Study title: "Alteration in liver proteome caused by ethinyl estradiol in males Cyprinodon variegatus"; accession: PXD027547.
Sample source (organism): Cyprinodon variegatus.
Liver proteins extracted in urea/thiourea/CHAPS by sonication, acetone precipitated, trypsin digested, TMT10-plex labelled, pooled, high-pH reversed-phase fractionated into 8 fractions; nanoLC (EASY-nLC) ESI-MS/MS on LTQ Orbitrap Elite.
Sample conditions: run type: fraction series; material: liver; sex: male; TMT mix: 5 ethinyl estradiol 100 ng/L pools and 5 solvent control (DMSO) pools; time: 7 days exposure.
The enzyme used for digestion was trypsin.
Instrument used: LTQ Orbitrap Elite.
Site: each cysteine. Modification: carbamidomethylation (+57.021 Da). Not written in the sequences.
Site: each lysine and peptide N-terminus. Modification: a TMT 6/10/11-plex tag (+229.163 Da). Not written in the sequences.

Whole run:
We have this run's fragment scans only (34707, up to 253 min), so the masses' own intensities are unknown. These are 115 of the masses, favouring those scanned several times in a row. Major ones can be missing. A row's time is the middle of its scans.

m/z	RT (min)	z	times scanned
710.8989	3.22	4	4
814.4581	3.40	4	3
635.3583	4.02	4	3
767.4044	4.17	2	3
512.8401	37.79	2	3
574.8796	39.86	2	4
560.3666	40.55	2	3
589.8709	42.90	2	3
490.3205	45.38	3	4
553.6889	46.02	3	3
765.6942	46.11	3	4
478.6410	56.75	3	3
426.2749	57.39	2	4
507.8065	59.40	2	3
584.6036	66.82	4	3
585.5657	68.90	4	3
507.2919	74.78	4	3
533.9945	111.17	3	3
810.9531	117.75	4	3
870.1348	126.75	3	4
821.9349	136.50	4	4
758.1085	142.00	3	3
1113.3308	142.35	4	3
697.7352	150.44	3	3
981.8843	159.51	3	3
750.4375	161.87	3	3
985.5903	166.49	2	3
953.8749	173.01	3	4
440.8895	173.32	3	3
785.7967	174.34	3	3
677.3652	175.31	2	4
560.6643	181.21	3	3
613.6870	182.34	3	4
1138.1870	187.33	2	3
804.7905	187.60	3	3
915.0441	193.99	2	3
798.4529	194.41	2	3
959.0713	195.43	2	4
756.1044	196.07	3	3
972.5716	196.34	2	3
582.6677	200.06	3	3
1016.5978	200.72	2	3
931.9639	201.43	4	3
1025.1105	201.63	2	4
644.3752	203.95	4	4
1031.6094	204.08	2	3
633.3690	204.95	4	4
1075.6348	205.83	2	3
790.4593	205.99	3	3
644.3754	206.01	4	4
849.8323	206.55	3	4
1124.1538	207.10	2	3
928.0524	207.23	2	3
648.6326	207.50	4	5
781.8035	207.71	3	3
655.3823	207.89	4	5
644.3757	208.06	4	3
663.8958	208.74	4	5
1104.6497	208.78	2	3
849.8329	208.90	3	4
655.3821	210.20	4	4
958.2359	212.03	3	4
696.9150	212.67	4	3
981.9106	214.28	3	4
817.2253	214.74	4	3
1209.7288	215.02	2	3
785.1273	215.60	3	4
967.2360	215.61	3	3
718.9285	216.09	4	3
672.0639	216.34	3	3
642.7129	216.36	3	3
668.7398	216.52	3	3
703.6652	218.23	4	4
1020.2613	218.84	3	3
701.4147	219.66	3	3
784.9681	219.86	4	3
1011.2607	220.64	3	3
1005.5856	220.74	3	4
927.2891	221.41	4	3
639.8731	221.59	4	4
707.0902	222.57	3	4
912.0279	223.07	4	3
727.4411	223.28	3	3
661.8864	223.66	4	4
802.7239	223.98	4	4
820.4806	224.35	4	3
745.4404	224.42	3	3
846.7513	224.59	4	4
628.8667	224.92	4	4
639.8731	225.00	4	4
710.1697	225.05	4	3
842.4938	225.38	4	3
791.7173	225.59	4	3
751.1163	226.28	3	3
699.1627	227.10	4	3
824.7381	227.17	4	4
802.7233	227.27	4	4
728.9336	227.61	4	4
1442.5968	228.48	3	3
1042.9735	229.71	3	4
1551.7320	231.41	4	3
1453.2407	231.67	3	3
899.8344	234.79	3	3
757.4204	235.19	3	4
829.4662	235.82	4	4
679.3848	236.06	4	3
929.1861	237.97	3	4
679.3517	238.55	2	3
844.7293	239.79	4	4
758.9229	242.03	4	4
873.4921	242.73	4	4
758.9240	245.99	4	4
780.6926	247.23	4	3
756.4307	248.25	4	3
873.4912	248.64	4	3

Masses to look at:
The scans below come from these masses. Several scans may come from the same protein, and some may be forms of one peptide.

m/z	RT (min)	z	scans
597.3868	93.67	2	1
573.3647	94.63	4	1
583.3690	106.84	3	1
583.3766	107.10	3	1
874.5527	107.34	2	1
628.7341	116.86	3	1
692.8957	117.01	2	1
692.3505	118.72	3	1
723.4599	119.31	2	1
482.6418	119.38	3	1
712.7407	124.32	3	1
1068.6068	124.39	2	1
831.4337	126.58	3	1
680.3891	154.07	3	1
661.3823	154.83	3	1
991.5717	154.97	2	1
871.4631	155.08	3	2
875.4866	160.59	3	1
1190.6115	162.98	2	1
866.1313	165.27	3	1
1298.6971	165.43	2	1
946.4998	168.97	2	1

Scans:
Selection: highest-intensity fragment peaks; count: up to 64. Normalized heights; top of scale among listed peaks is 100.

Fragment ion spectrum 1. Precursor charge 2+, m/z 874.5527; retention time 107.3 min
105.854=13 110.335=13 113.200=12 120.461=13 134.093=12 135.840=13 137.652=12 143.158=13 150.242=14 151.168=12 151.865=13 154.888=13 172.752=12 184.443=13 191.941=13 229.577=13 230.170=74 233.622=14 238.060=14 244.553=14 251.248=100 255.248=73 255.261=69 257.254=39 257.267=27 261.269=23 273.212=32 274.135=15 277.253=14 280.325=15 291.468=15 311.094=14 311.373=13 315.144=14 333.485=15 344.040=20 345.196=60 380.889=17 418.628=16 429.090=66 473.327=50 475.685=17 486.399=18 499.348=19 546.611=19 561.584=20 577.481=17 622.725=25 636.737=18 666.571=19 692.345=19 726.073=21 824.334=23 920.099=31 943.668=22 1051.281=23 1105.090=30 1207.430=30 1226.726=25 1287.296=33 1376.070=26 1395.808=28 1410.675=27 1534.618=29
Putative IDs:
#1 DPYSILKPK (prob. 0.90)
Interpreted peaks:
- 473.327: y2
- 943.668: y4
- 345.196: b1
- 692.345: b4
- 230.170: cleaved tag

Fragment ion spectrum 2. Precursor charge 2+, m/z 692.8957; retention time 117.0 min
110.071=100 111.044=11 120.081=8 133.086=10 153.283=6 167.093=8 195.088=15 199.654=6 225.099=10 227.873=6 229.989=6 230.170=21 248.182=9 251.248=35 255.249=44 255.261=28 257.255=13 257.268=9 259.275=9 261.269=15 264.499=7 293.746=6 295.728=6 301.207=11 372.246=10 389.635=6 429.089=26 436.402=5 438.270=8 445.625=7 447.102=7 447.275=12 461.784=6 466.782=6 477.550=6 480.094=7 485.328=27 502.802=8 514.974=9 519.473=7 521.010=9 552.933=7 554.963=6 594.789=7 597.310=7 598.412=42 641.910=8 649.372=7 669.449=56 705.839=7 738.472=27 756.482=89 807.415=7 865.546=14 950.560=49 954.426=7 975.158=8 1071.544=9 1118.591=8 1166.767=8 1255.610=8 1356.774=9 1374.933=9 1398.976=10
Putative IDs:
#1 AALLASHGIATM (prob. 0.99)
Interpreted peaks:
- 301.207: b1
- 372.246: b2
- 485.328: b3
- 598.412: b4
- 669.449: b5
- 756.482: b6
- 447.275: b7^2
- 950.560: b8
- 738.472: b6-H2O
- 438.270: b7-H2O^2
- 466.782: b8-H2O^2
- 167.093: int(HG-CO)
- 195.088: int(HG)
- 225.099: int(SH)
- 110.071: imm(H)
- 230.170: cleaved tag

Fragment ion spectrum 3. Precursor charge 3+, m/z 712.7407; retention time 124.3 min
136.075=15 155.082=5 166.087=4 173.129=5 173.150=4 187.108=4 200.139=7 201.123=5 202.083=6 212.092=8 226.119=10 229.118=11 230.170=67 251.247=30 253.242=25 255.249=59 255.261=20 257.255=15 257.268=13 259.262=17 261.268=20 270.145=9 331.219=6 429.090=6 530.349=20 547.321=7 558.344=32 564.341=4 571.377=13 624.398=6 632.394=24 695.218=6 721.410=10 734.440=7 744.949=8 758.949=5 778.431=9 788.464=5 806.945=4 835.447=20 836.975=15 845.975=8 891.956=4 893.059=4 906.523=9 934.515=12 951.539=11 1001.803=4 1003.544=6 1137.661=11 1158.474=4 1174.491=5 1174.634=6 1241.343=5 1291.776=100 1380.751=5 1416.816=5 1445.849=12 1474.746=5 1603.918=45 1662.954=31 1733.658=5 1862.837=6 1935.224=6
Putative IDs:
#1 TNLYGGVKPGASSLSNL (prob. 0.99)
Interpreted peaks:
- 331.219: b1
- 558.344: b3
- 721.410: b4
- 778.431: b5
- 835.447: b6
- 934.515: b7
- 1291.776: b8
- 1445.849: b10
- 758.949: b11^2
- 1603.918: b12
- 845.975: b13^2
- 229.118: y2-NH3
- 836.975: b13-H2O^2
- 530.349: a3
- 906.523: a7
- 226.119: int(PGA)
- 571.377: int(GGVK)
- 136.075: imm(Y)
- 230.170: cleaved tag

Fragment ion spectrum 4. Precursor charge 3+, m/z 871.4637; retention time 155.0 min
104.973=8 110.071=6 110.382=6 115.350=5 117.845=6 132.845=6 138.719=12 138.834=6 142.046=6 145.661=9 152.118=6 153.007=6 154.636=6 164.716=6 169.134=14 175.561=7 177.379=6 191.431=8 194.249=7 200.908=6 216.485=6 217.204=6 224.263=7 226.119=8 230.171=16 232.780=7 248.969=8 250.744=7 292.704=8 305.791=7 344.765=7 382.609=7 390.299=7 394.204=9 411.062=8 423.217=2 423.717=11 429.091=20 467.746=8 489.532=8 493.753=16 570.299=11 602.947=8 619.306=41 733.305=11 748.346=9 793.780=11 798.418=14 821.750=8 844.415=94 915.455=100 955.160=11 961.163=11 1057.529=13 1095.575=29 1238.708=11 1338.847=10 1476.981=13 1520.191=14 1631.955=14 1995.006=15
Putative IDs:
#1 NSGMPAGAAAVAILPVTLDTPM[Oxidation]NR (prob. 0.60)
#2 something unlisted (prob. 0.40)
Interpreted peaks:
- 619.306: b4
- 844.415: b7
- 915.455: b8
- 1057.529: b10
- 570.299: y5-CH4SO
- 1095.575: y10-CH4SO
- 226.119: int(PAG)
- 230.171: cleaved tag

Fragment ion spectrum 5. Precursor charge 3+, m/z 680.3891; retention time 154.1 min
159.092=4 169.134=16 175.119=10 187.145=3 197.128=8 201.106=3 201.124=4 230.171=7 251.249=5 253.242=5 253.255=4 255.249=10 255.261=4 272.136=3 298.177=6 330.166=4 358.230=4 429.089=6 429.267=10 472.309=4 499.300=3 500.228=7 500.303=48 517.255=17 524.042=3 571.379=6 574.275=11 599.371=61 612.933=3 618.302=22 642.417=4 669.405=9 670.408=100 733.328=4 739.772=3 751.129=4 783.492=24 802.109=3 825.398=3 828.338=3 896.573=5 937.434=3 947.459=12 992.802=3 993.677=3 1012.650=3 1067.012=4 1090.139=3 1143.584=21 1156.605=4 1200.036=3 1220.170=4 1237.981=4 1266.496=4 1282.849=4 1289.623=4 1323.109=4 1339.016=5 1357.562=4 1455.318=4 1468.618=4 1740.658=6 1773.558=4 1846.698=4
Putative IDs:
#1 GAAAVAILPVTLDTPMNR (prob. 0.99)
Interpreted peaks:
- 175.119: y1
- 517.255: y4
- 618.302: y5
- 733.328: y6
- 947.459: y8
- 1143.584: y10
- 358.230: b2
- 429.267: b3
- 500.303: b4
- 599.371: b5
- 670.408: b6
- 783.492: b7
- 896.573: b8
- 272.136: y2-NH3
- 500.228: y4-NH3
- 472.309: a4
- 571.379: a5
- 642.417: a6
- 169.134: int(PV-CO)
- 197.128: int(PV)
- 201.124: int(VT)
- 298.177: int(PVT)
- 330.166: int(TLD)
- 230.171: cleaved tag

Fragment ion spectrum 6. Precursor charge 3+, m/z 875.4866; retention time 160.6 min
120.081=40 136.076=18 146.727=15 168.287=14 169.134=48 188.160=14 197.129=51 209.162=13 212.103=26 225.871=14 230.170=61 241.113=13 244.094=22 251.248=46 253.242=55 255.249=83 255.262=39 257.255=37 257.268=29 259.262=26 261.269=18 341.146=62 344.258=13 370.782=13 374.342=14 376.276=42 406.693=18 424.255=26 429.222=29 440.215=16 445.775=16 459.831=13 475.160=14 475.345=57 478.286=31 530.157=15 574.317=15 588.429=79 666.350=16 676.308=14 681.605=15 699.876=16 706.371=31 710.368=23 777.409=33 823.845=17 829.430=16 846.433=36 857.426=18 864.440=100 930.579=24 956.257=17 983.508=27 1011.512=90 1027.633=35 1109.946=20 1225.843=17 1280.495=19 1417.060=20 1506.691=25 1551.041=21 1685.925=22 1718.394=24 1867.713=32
Putative IDs:
#1 FTNNASFPVINYPNEVIVK (prob. 0.99)
Interpreted peaks:
- 376.276: y1
- 475.345: y2
- 588.429: y3
- 930.579: y6
- 1027.633: y7
- 478.286: b2
- 706.371: b4
- 777.409: b5
- 864.440: b6
- 1011.512: b7
- 574.317: b3-H2O
- 846.433: b6-H2O
- 983.508: a7
- 341.146: int(PNE)
- 424.255: int(PVIN)
- 440.215: int(PNEV)
- 120.081: imm(F)
- 136.076: imm(Y)
- 230.170: cleaved tag

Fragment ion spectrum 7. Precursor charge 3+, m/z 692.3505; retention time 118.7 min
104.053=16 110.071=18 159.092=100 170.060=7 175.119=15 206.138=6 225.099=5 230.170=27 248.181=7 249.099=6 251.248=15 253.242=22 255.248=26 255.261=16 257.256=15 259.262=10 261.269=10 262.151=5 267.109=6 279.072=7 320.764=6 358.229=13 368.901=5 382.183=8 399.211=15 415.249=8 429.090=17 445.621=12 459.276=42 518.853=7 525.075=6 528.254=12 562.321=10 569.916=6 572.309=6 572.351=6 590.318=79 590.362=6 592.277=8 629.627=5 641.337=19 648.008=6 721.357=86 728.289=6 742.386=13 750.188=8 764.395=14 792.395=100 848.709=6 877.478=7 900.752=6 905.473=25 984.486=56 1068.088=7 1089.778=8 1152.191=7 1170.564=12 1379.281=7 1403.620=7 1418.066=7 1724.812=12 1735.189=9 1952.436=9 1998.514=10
Putative IDs:
#1 QTMMALWGGQTLEHSR (prob. 0.99)
Interpreted peaks:
- 175.119: y1
- 262.151: y2
- 399.211: y3
- 528.254: y4
- 641.337: y5
- 742.386: y6
- 984.486: y9
- 1170.564: y10
- 358.229: b1
- 459.276: b2
- 590.318: b3
- 721.357: b4
- 792.395: b5
- 905.473: b6
- 382.183: y3-NH3
- 572.309: b3-H2O
- 562.321: a3
- 764.395: a5
- 225.099: int(HS)
- 249.099: int(EH-H2O)
- 267.109: int(EH)
- 104.053: imm(M)
- 110.071: imm(H)
- 159.092: imm(W)
- 230.170: cleaved tag

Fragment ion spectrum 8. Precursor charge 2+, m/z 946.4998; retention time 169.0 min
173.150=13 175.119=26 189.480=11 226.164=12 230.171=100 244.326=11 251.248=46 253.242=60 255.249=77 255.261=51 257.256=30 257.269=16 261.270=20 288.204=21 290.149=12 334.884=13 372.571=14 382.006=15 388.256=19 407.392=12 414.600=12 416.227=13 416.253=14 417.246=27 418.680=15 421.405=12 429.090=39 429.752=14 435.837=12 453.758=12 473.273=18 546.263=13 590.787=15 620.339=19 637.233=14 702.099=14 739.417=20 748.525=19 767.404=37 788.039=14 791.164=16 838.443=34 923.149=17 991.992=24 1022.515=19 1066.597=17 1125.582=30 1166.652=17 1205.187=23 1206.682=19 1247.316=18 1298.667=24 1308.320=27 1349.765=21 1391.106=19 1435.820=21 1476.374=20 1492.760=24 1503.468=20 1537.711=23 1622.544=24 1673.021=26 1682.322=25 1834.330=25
Putative IDs:
#1 WGFFAPSGPALDEIR (prob. 0.99)
Interpreted peaks:
- 175.119: y1
- 288.204: y2
- 417.246: y3
- 1125.582: y11
- 416.253: b1
- 473.273: b2
- 620.339: b3
- 767.404: b4
- 838.443: b5
- 1022.515: b7
- 388.256: a1
- 739.417: a4
- 230.171: cleaved tag

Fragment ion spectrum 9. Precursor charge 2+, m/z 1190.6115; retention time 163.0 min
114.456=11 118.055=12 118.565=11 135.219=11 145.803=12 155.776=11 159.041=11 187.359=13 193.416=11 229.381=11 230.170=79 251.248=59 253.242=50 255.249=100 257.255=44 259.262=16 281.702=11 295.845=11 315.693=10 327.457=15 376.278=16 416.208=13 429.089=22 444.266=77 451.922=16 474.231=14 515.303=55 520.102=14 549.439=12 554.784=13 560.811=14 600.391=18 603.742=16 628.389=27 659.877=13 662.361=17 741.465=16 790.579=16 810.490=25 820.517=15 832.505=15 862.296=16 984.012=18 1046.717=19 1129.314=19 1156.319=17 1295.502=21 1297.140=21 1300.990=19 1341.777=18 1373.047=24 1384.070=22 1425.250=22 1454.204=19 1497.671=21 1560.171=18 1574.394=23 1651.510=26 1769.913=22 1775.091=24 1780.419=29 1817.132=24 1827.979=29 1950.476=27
Putative IDs:
#1 VDAILCVAGGWAGGNCSSK (prob. 0.90)
Interpreted peaks:
- 376.278: y1
- 444.266: b2
- 515.303: b3
- 628.389: b4
- 741.465: b5
- 600.391: a4
- 230.170: cleaved tag

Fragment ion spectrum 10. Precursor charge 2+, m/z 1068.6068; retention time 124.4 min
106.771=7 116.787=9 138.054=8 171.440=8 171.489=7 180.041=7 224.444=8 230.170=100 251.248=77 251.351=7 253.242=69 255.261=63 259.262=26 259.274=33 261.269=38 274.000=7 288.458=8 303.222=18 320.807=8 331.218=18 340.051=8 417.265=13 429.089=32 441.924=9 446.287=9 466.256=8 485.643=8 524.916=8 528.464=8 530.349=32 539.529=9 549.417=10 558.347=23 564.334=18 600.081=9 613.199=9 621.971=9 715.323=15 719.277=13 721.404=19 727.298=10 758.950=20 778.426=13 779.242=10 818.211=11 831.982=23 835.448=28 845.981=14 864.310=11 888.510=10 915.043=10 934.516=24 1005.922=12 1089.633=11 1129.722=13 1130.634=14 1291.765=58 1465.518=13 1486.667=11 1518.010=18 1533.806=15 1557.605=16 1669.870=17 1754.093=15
Same neutral mass as scan 3, in a different charge state and at about the same time. The peaks in common include that scan's b3, b4, b5, b6, b7, b8, b11^2 and b13^2.
Putative IDs:
#1 TNLYGGVKPGASSLSNL (prob. 0.99)
Interpreted peaks:
- 331.218: b1
- 558.347: b3
- 721.404: b4
- 778.426: b5
- 835.448: b6
- 934.516: b7
- 1291.765: b8
- 758.950: b11^2
- 845.981: b13^2
- 303.222: a1
- 417.265: a2
- 530.349: a3
- 230.170: cleaved tag

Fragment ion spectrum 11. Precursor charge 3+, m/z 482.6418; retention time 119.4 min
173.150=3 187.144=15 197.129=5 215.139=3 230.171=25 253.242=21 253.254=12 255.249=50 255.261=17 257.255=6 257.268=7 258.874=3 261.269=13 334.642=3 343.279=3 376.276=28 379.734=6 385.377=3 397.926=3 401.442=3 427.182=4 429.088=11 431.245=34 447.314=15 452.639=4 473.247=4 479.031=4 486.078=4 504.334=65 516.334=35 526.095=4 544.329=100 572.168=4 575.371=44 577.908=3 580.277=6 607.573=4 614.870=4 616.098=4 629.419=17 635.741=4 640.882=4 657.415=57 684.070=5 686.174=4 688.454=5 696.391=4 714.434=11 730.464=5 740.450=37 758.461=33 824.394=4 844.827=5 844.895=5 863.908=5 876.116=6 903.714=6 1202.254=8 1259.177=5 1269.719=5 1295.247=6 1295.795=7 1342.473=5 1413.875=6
Putative IDs:
#1 SGGLLTLAGAK (prob. 0.99)
Interpreted peaks:
- 376.276: y1
- 447.314: y2
- 504.334: y3
- 575.371: y4
- 688.454: y5
- 431.245: b3
- 544.329: b4
- 657.415: b5
- 758.461: b6
- 740.450: b6-H2O
- 516.334: a4
- 629.419: a5
- 730.464: a6
- 187.144: int(LT-CO)
- 197.129: int(LT-H2O)
- 215.139: int(LT)
- 230.171: cleaved tag

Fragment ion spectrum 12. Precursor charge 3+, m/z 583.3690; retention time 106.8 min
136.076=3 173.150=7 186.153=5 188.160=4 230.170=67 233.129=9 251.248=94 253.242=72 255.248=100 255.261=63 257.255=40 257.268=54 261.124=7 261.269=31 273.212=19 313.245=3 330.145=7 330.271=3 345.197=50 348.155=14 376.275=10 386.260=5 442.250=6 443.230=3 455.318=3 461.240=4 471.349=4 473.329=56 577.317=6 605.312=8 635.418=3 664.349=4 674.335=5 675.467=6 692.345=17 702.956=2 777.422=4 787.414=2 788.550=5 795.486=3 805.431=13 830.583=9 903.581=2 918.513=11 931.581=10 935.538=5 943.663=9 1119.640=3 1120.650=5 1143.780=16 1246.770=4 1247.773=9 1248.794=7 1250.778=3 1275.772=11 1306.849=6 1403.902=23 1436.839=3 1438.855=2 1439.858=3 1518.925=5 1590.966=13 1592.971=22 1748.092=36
Same neutral mass as scan 1, at another charge. The peaks in common include scan 1's b1, b4, y2 and y4.
Putative IDs:
#1 DPYSILKPK (prob. 0.99)
Interpreted peaks:
- 376.275: y1
- 473.329: y2
- 830.583: y3
- 943.663: y4
- 1143.780: y6
- 1306.849: y7
- 1403.902: y8
- 345.197: b1
- 442.250: b2
- 605.312: b3
- 692.345: b4
- 805.431: b5
- 918.513: b6
- 1275.772: b7
- 455.318: y2-H2O
- 674.335: b4-H2O
- 787.414: b5-H2O
- 577.317: a3
- 664.349: a4
- 1247.773: a7
- 1748.092: prec
- 330.145: int(PYS-H2O)
- 348.155: int(PYS)
- 461.240: int(PYSI)
- 931.581: int(PYSILK)
- 136.076: imm(Y)
- 230.170: cleaved tag

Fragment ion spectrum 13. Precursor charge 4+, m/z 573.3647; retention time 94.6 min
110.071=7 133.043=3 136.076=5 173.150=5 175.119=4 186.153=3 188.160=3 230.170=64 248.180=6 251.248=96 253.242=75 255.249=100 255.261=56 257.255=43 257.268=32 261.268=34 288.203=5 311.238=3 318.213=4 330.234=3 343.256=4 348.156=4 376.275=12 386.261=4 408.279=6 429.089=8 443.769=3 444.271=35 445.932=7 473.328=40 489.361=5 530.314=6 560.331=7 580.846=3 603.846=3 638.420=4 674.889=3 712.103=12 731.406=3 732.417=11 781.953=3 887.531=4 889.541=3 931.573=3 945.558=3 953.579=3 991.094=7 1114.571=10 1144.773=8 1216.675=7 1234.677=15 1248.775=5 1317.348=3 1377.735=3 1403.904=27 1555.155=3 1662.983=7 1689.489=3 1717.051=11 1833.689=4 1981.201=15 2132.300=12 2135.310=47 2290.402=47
Against scan 1, the neutral mass is about 542.34 Da heavier. Recurring here: that scan's y2. Moved by the same mass: scan 1's b1 to 887.531 (b4 here), b4 to 1234.677 (b7 here).
Putative IDs:
#1 QGKDPYSILKPK (prob. 0.70)
#2 something unlisted (prob. 0.30)
Interpreted peaks:
- 376.275: y1
- 473.328: y2
- 1403.904: y8
- 887.531: b4
- 444.271: b4^2
- 1234.677: b7
- 1216.675: b7-H2O
- 330.234: a1
- 136.076: imm(Y)
- 230.170: cleaved tag

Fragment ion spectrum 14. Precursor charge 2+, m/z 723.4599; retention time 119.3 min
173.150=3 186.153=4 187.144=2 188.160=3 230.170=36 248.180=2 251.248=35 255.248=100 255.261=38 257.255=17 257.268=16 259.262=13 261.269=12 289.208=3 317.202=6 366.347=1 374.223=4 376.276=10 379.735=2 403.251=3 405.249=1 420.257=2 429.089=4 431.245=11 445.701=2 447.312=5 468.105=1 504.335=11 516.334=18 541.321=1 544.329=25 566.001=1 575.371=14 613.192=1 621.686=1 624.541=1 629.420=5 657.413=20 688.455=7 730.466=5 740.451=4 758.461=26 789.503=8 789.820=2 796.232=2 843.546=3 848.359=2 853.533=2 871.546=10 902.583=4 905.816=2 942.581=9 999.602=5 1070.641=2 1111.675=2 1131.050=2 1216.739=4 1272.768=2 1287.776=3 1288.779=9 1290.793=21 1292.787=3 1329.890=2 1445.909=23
The same neutral mass as scan 11, at another charge and at about the same time. The peaks in common include scan 11's b4, b5, b6, y1, y2, y3, y4 and y5.
Putative IDs:
#1 SGGLLTLAGAK (prob. 0.99)
Interpreted peaks:
- 376.276: y1
- 447.312: y2
- 504.335: y3
- 575.371: y4
- 688.455: y5
- 789.503: y6
- 902.583: y7
- 317.202: b1
- 374.223: b2
- 431.245: b3
- 544.329: b4
- 657.413: b5
- 758.461: b6
- 871.546: b7
- 942.581: b8
- 999.602: b9
- 1070.641: b10
- 740.451: b6-H2O
- 853.533: b7-H2O
- 289.208: a1
- 403.251: a3
- 516.334: a4
- 629.420: a5
- 730.466: a6
- 843.546: a7
- 1445.909: prec
- 230.170: cleaved tag

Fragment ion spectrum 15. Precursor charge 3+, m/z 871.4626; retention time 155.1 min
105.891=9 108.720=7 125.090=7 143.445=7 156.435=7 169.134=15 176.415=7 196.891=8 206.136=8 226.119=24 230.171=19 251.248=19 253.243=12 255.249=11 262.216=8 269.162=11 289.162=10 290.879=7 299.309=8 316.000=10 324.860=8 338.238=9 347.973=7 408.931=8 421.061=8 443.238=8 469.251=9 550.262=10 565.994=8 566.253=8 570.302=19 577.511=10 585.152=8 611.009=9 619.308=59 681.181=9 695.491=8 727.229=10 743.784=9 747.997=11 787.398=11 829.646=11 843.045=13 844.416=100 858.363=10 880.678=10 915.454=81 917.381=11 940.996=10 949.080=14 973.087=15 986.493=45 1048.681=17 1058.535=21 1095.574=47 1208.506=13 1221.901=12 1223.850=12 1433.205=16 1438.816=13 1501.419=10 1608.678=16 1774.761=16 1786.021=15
Putative IDs:
#1 NSGMPAGAAAVAILPVTLDTPM[Oxidation]NR (prob. 0.90)
Interpreted peaks:
- 289.162: y2
- 619.308: b4
- 787.398: b6
- 844.416: b7
- 915.454: b8
- 986.493: b9
- 469.251: y4-CH4SO
- 570.302: y5-CH4SO
- 1095.574: y10-CH4SO
- 226.119: int(PAG)
- 230.171: cleaved tag

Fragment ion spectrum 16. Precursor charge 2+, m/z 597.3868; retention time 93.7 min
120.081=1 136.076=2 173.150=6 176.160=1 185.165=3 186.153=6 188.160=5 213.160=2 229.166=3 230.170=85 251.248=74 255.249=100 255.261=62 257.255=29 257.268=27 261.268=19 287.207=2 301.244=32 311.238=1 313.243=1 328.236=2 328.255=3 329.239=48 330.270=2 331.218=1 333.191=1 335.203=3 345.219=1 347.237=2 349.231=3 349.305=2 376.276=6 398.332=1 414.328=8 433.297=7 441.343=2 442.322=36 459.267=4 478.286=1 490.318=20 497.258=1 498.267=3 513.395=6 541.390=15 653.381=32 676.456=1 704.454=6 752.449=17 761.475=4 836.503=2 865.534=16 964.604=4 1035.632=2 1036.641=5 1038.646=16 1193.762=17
Putative IDs:
#1 VIVYGGK (prob. 0.99)
Interpreted peaks:
- 376.276: y1
- 433.297: y2
- 490.318: y3
- 653.381: y4
- 752.449: y5
- 865.534: y6
- 329.239: b1
- 442.322: b2
- 541.390: b3
- 704.454: b4
- 761.475: b5
- 301.244: a1
- 414.328: a2
- 513.395: a3
- 676.456: a4
- 1193.762: prec
- 136.076: imm(Y)
- 230.170: cleaved tag

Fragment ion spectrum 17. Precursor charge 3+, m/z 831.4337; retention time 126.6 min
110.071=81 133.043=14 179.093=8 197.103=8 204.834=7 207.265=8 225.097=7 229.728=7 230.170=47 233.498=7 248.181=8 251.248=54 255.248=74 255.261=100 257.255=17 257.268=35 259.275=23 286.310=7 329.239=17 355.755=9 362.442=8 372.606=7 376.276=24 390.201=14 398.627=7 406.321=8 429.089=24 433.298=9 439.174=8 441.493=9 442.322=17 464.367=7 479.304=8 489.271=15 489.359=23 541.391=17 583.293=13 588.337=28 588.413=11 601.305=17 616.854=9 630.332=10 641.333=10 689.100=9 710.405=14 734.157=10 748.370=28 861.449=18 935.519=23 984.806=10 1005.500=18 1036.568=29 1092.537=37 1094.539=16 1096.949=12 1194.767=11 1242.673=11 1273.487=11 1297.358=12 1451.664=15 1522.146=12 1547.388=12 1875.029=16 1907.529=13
Putative IDs:
#1 CVVCISGSHVQPMDGFLK (prob. 0.99)
Interpreted peaks:
- 376.276: y1
- 489.359: y2
- 1036.568: y7
- 390.201: b1
- 489.271: b2
- 588.337: b3
- 748.370: b4
- 861.449: b5
- 1005.500: b7
- 1092.537: b8
- 110.071: imm(H)
- 133.043: imm(C(cam))
- 230.170: cleaved tag

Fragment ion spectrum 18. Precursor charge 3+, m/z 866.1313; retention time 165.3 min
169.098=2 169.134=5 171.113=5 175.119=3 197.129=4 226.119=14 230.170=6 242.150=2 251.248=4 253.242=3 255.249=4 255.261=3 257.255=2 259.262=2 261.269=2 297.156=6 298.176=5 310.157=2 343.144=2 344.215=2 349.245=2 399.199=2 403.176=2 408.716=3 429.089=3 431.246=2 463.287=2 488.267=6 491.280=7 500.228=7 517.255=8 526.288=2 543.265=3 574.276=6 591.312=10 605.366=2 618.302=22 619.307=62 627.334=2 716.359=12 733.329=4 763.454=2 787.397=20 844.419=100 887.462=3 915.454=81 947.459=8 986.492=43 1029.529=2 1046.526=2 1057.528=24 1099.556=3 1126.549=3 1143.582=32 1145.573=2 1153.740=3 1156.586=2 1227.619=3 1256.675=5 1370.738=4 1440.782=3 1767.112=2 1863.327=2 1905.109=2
Compared with scan 15, the neutral mass is about 15.99 Da lighter. Shared peaks include that scan's b4, b6, b7, b8 and b9.
Putative IDs:
#1 NSGMPAGAAAVAILPVTLDTPMNR (prob. 0.99)
Interpreted peaks:
- 175.119: y1
- 517.255: y4
- 618.302: y5
- 733.329: y6
- 947.459: y8
- 1046.526: y9
- 1143.582: y10
- 1256.675: y11
- 1440.782: y13
- 344.215: b1
- 431.246: b2
- 488.267: b3
- 619.307: b4
- 716.359: b5
- 787.397: b6
- 844.419: b7
- 915.454: b8
- 986.492: b9
- 1057.528: b10
- 403.176: y3-NH3
- 500.228: y4-NH3
- 1126.549: y10-NH3
- 591.312: a4
- 887.462: a8
- 1029.529: a10
- 169.098: int(PA)
- 169.134: int(PV-CO)
- 171.113: int(AV)
- 197.129: int(PV)
- 226.119: int(PAG)
- 242.150: int(AAV)
- 297.156: int(PAGA)
- 298.176: int(PVT)
- 343.144: int(PMN)
- 526.288: int(PVTLD)
- 627.334: int(PVTLDT)
- 230.170: cleaved tag

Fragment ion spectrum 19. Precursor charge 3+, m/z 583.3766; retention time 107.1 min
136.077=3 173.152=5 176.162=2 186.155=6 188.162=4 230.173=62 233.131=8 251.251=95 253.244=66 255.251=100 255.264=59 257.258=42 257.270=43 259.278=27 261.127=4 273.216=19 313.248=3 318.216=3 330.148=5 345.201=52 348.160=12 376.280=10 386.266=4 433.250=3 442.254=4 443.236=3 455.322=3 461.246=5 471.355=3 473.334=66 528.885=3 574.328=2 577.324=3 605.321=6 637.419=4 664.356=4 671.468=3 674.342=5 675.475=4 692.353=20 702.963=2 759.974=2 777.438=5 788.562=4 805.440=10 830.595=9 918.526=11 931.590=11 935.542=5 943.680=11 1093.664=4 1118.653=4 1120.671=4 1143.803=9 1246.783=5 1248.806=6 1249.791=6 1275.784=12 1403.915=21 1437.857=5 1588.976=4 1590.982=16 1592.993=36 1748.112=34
Same neutral mass as scan 1, in a different charge state and at about the same time. Shared peaks include scan 1's b1, b4, y2 and y4.
Putative IDs:
#1 DPYSILKPK (prob. 0.90)
Interpreted peaks:
- 376.280: y1
- 473.334: y2
- 830.595: y3
- 943.680: y4
- 528.885: y5^2
- 1143.803: y6
- 1403.915: y8
- 345.201: b1
- 442.254: b2
- 605.321: b3
- 692.353: b4
- 805.440: b5
- 918.526: b6
- 1275.784: b7
- 455.322: y2-H2O
- 674.342: b4-H2O
- 577.324: a3
- 664.356: a4
- 777.438: a5
- 1748.112: prec
- 330.148: int(PYS-H2O)
- 348.160: int(PYS)
- 461.246: int(PYSI)
- 574.328: int(PYSIL)
- 671.468: int(SILK)
- 931.590: int(PYSILK)
- 136.077: imm(Y)
- 230.173: cleaved tag

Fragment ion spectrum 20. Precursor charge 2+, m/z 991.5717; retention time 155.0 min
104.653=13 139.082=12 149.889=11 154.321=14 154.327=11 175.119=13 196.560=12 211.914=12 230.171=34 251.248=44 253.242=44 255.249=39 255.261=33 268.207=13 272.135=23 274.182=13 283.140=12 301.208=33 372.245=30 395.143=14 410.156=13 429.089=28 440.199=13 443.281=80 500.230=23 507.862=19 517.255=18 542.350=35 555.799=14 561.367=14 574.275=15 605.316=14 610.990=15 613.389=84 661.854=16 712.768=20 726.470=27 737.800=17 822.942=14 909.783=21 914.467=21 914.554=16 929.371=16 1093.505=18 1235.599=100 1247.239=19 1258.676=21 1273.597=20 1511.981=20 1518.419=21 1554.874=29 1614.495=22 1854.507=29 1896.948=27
Compared with scan 5, this peptide measures about 57.02 Da lighter. Shared peaks include that scan's y1 and y4. Shifted by that mass: scan 5's b2 to 301.208 (b1 here), b3 to 372.245 (b2 here), b4 to 443.281 (b3 here), b5 to 542.350 (b4 here), b6 to 613.389 (b5 here).
Putative IDs:
#1 AAAVAILPVTLDTPMNR (prob. 0.99)
Interpreted peaks:
- 175.119: y1
- 517.255: y4
- 301.208: b1
- 372.245: b2
- 443.281: b3
- 542.350: b4
- 613.389: b5
- 726.470: b6
- 272.135: y2-NH3
- 500.230: y4-NH3
- 230.171: cleaved tag

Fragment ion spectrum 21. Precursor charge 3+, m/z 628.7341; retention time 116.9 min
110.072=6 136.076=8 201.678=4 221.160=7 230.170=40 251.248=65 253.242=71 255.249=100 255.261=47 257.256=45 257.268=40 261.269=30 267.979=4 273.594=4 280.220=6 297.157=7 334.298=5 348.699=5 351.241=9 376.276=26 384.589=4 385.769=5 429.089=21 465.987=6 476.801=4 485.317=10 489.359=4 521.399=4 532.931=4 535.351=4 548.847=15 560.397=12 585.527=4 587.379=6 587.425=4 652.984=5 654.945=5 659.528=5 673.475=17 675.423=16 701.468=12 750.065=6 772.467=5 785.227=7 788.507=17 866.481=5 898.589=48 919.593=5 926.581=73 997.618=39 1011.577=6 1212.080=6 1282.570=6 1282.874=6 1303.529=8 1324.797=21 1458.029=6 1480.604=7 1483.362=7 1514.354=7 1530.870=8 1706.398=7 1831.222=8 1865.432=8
Putative IDs:
#1 KNPQAVLDALK (prob. 0.99)
Interpreted peaks:
- 376.276: y1
- 489.359: y2
- 560.397: y3
- 675.423: y4
- 788.507: y5
- 587.425: b1
- 701.468: b2
- 351.241: b2^2
- 926.581: b4
- 997.618: b5
- 548.847: b6^2
- 1324.797: b8
- 673.475: a2
- 898.589: a4
- 297.157: int(PQA)
- 230.170: cleaved tag

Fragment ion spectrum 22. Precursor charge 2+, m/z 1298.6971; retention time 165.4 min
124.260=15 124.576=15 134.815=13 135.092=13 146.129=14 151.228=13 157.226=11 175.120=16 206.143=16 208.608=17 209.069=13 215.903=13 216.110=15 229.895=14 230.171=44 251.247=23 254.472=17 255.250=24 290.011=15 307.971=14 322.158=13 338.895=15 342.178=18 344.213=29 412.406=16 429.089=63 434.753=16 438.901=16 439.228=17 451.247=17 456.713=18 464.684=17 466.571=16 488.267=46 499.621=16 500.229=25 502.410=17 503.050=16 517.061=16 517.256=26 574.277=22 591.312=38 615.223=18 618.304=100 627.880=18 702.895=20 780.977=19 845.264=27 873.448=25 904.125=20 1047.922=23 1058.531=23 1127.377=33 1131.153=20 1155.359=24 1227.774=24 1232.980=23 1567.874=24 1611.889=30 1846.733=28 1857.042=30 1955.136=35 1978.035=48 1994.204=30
Same neutral mass as scan 18, in a different charge state and at about the same time. Shared peaks include that scan's b1, b3, y1, y4 and y5.
Putative IDs:
#1 NSGMPAGAAAVAILPVTLDTPMNR (prob. 0.60)
#2 something unlisted (prob. 0.40)
Interpreted peaks:
- 175.120: y1
- 517.256: y4
- 618.304: y5
- 344.213: b1
- 488.267: b3
- 500.229: y4-NH3
- 230.171: cleaved tag

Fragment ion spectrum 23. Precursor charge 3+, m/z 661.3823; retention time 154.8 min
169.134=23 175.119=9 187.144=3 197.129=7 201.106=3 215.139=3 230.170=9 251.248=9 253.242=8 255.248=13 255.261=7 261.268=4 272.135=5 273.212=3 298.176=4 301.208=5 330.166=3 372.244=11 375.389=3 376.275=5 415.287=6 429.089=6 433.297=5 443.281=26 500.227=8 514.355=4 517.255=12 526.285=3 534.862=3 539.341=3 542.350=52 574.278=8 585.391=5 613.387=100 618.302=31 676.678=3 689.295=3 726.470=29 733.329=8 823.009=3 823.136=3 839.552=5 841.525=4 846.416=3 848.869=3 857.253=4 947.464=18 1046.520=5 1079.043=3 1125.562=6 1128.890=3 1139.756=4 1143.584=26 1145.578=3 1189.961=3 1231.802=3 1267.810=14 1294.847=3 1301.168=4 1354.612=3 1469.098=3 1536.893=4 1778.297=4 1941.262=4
The same neutral mass as scan 20, at another charge and at about the same time. The peaks in common include that scan's b1, b2, b3, b4, b5, b6, y1 and y4.
Putative IDs:
#1 AAAVAILPVTLDTPMNR (prob. 0.99)
Interpreted peaks:
- 175.119: y1
- 517.255: y4
- 618.302: y5
- 733.329: y6
- 846.416: y7
- 947.464: y8
- 1046.520: y9
- 1143.584: y10
- 301.208: b1
- 372.244: b2
- 443.281: b3
- 542.350: b4
- 613.387: b5
- 726.470: b6
- 839.552: b7
- 272.135: y2-NH3
- 500.227: y4-NH3
- 1125.562: y10-H2O
- 1231.802: b11-H2O
- 273.212: a1
- 415.287: a3
- 514.355: a4
- 585.391: a5
- 169.134: int(PV-CO)
- 187.144: int(TL-CO)
- 197.129: int(PV)
- 215.139: int(TL)
- 298.176: int(PVT)
- 330.166: int(TLD)
- 526.285: int(PVTLD)
- 230.170: cleaved tag

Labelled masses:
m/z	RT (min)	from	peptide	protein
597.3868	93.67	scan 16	VIVYGGK	Dihydropteridine reductase (A0A3Q2DL96)
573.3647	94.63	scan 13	QGKDPYSILKPK (uncertain)	Cytochrome c oxidase subunit 5B, mitochondrial (A0A3Q2CEI9), if the peptide is right
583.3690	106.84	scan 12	DPYSILKPK	Cytochrome c oxidase subunit 5B, mitochondrial (A0A3Q2CEI9)
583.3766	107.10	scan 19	DPYSILKPK	Cytochrome c oxidase subunit 5B, mitochondrial (A0A3Q2CEI9)
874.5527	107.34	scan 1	DPYSILKPK	Cytochrome c oxidase subunit 5B, mitochondrial (A0A3Q2CEI9)
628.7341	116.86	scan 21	KNPQAVLDALK	non-specific serine/threonine protein kinase (A0A3Q2D3Y4)
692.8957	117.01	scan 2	AALLASHGIATM	Acyl-CoA thioesterase 19 (A0A3Q2GG48)
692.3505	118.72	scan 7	QTMMALWGGQTLEHSR	Acyl-CoA thioesterase 19 (A0A3Q2GG48)
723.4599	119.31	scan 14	SGGLLTLAGAK	Dihydropteridine reductase (A0A3Q2DL96)
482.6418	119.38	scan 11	SGGLLTLAGAK	Dihydropteridine reductase (A0A3Q2DL96)
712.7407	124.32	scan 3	TNLYGGVKPGASSLSNL	Acyl-CoA thioesterase 19 (A0A3Q2GG48)
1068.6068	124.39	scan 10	TNLYGGVKPGASSLSNL	Acyl-CoA thioesterase 19 (A0A3Q2GG48)
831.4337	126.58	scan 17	CVVCISGSHVQPMDGFLK	Acyl-CoA thioesterase 19 (A0A3Q2GG48)
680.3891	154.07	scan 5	GAAAVAILPVTLDTPMNR	Dihydropteridine reductase (A0A3Q2DL96)
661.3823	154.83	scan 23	AAAVAILPVTLDTPMNR	Dihydropteridine reductase (A0A3Q2DL96)
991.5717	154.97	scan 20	AAAVAILPVTLDTPMNR	Dihydropteridine reductase (A0A3Q2DL96)
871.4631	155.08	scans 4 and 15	NSGMPAGAAAVAILPVTLDTPM[Oxidation]NR	Dihydropteridine reductase (A0A3Q2DL96)
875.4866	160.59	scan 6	FTNNASFPVINYPNEVIVK	NAD(P)H oxidoreductase RTN4IP1, mitochondrial (A0A3Q2CK26)
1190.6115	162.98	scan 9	VDAILCVAGGWAGGNCSSK	Dihydropteridine reductase (A0A3Q2DL96)
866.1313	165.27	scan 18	NSGMPAGAAAVAILPVTLDTPMNR	Dihydropteridine reductase (A0A3Q2DL96)
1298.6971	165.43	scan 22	NSGMPAGAAAVAILPVTLDTPMNR (uncertain)	Dihydropteridine reductase (A0A3Q2DL96), if the peptide is right
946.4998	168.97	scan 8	WGFFAPSGPALDEIR	NAD(P)H oxidoreductase RTN4IP1, mitochondrial (A0A3Q2CK26)

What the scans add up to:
- Scans 2, 3, 7, 10 and 17: 4 peptides of Acyl-CoA thioesterase 19 (A0A3Q2GG48). These scans cover residues 122-133, 199-216, 314-329 and 344-360 of its 360 residues.
- Scans 5, 9, 11, 14, 15, 16, 18, 20 and 23: 6 peptides of Dihydropteridine reductase (A0A3Q2DL96). These scans cover residues 6-12, 73-91, 121-131 and 161-184 of its 236 residues. Scans 4 and 22 may belong here too.
- Scans 6 and 8: 2 peptides of NAD(P)H oxidoreductase RTN4IP1, mitochondrial (A0A3Q2CK26). These scans cover residues 62-80 and 343-357 of its 403 residues.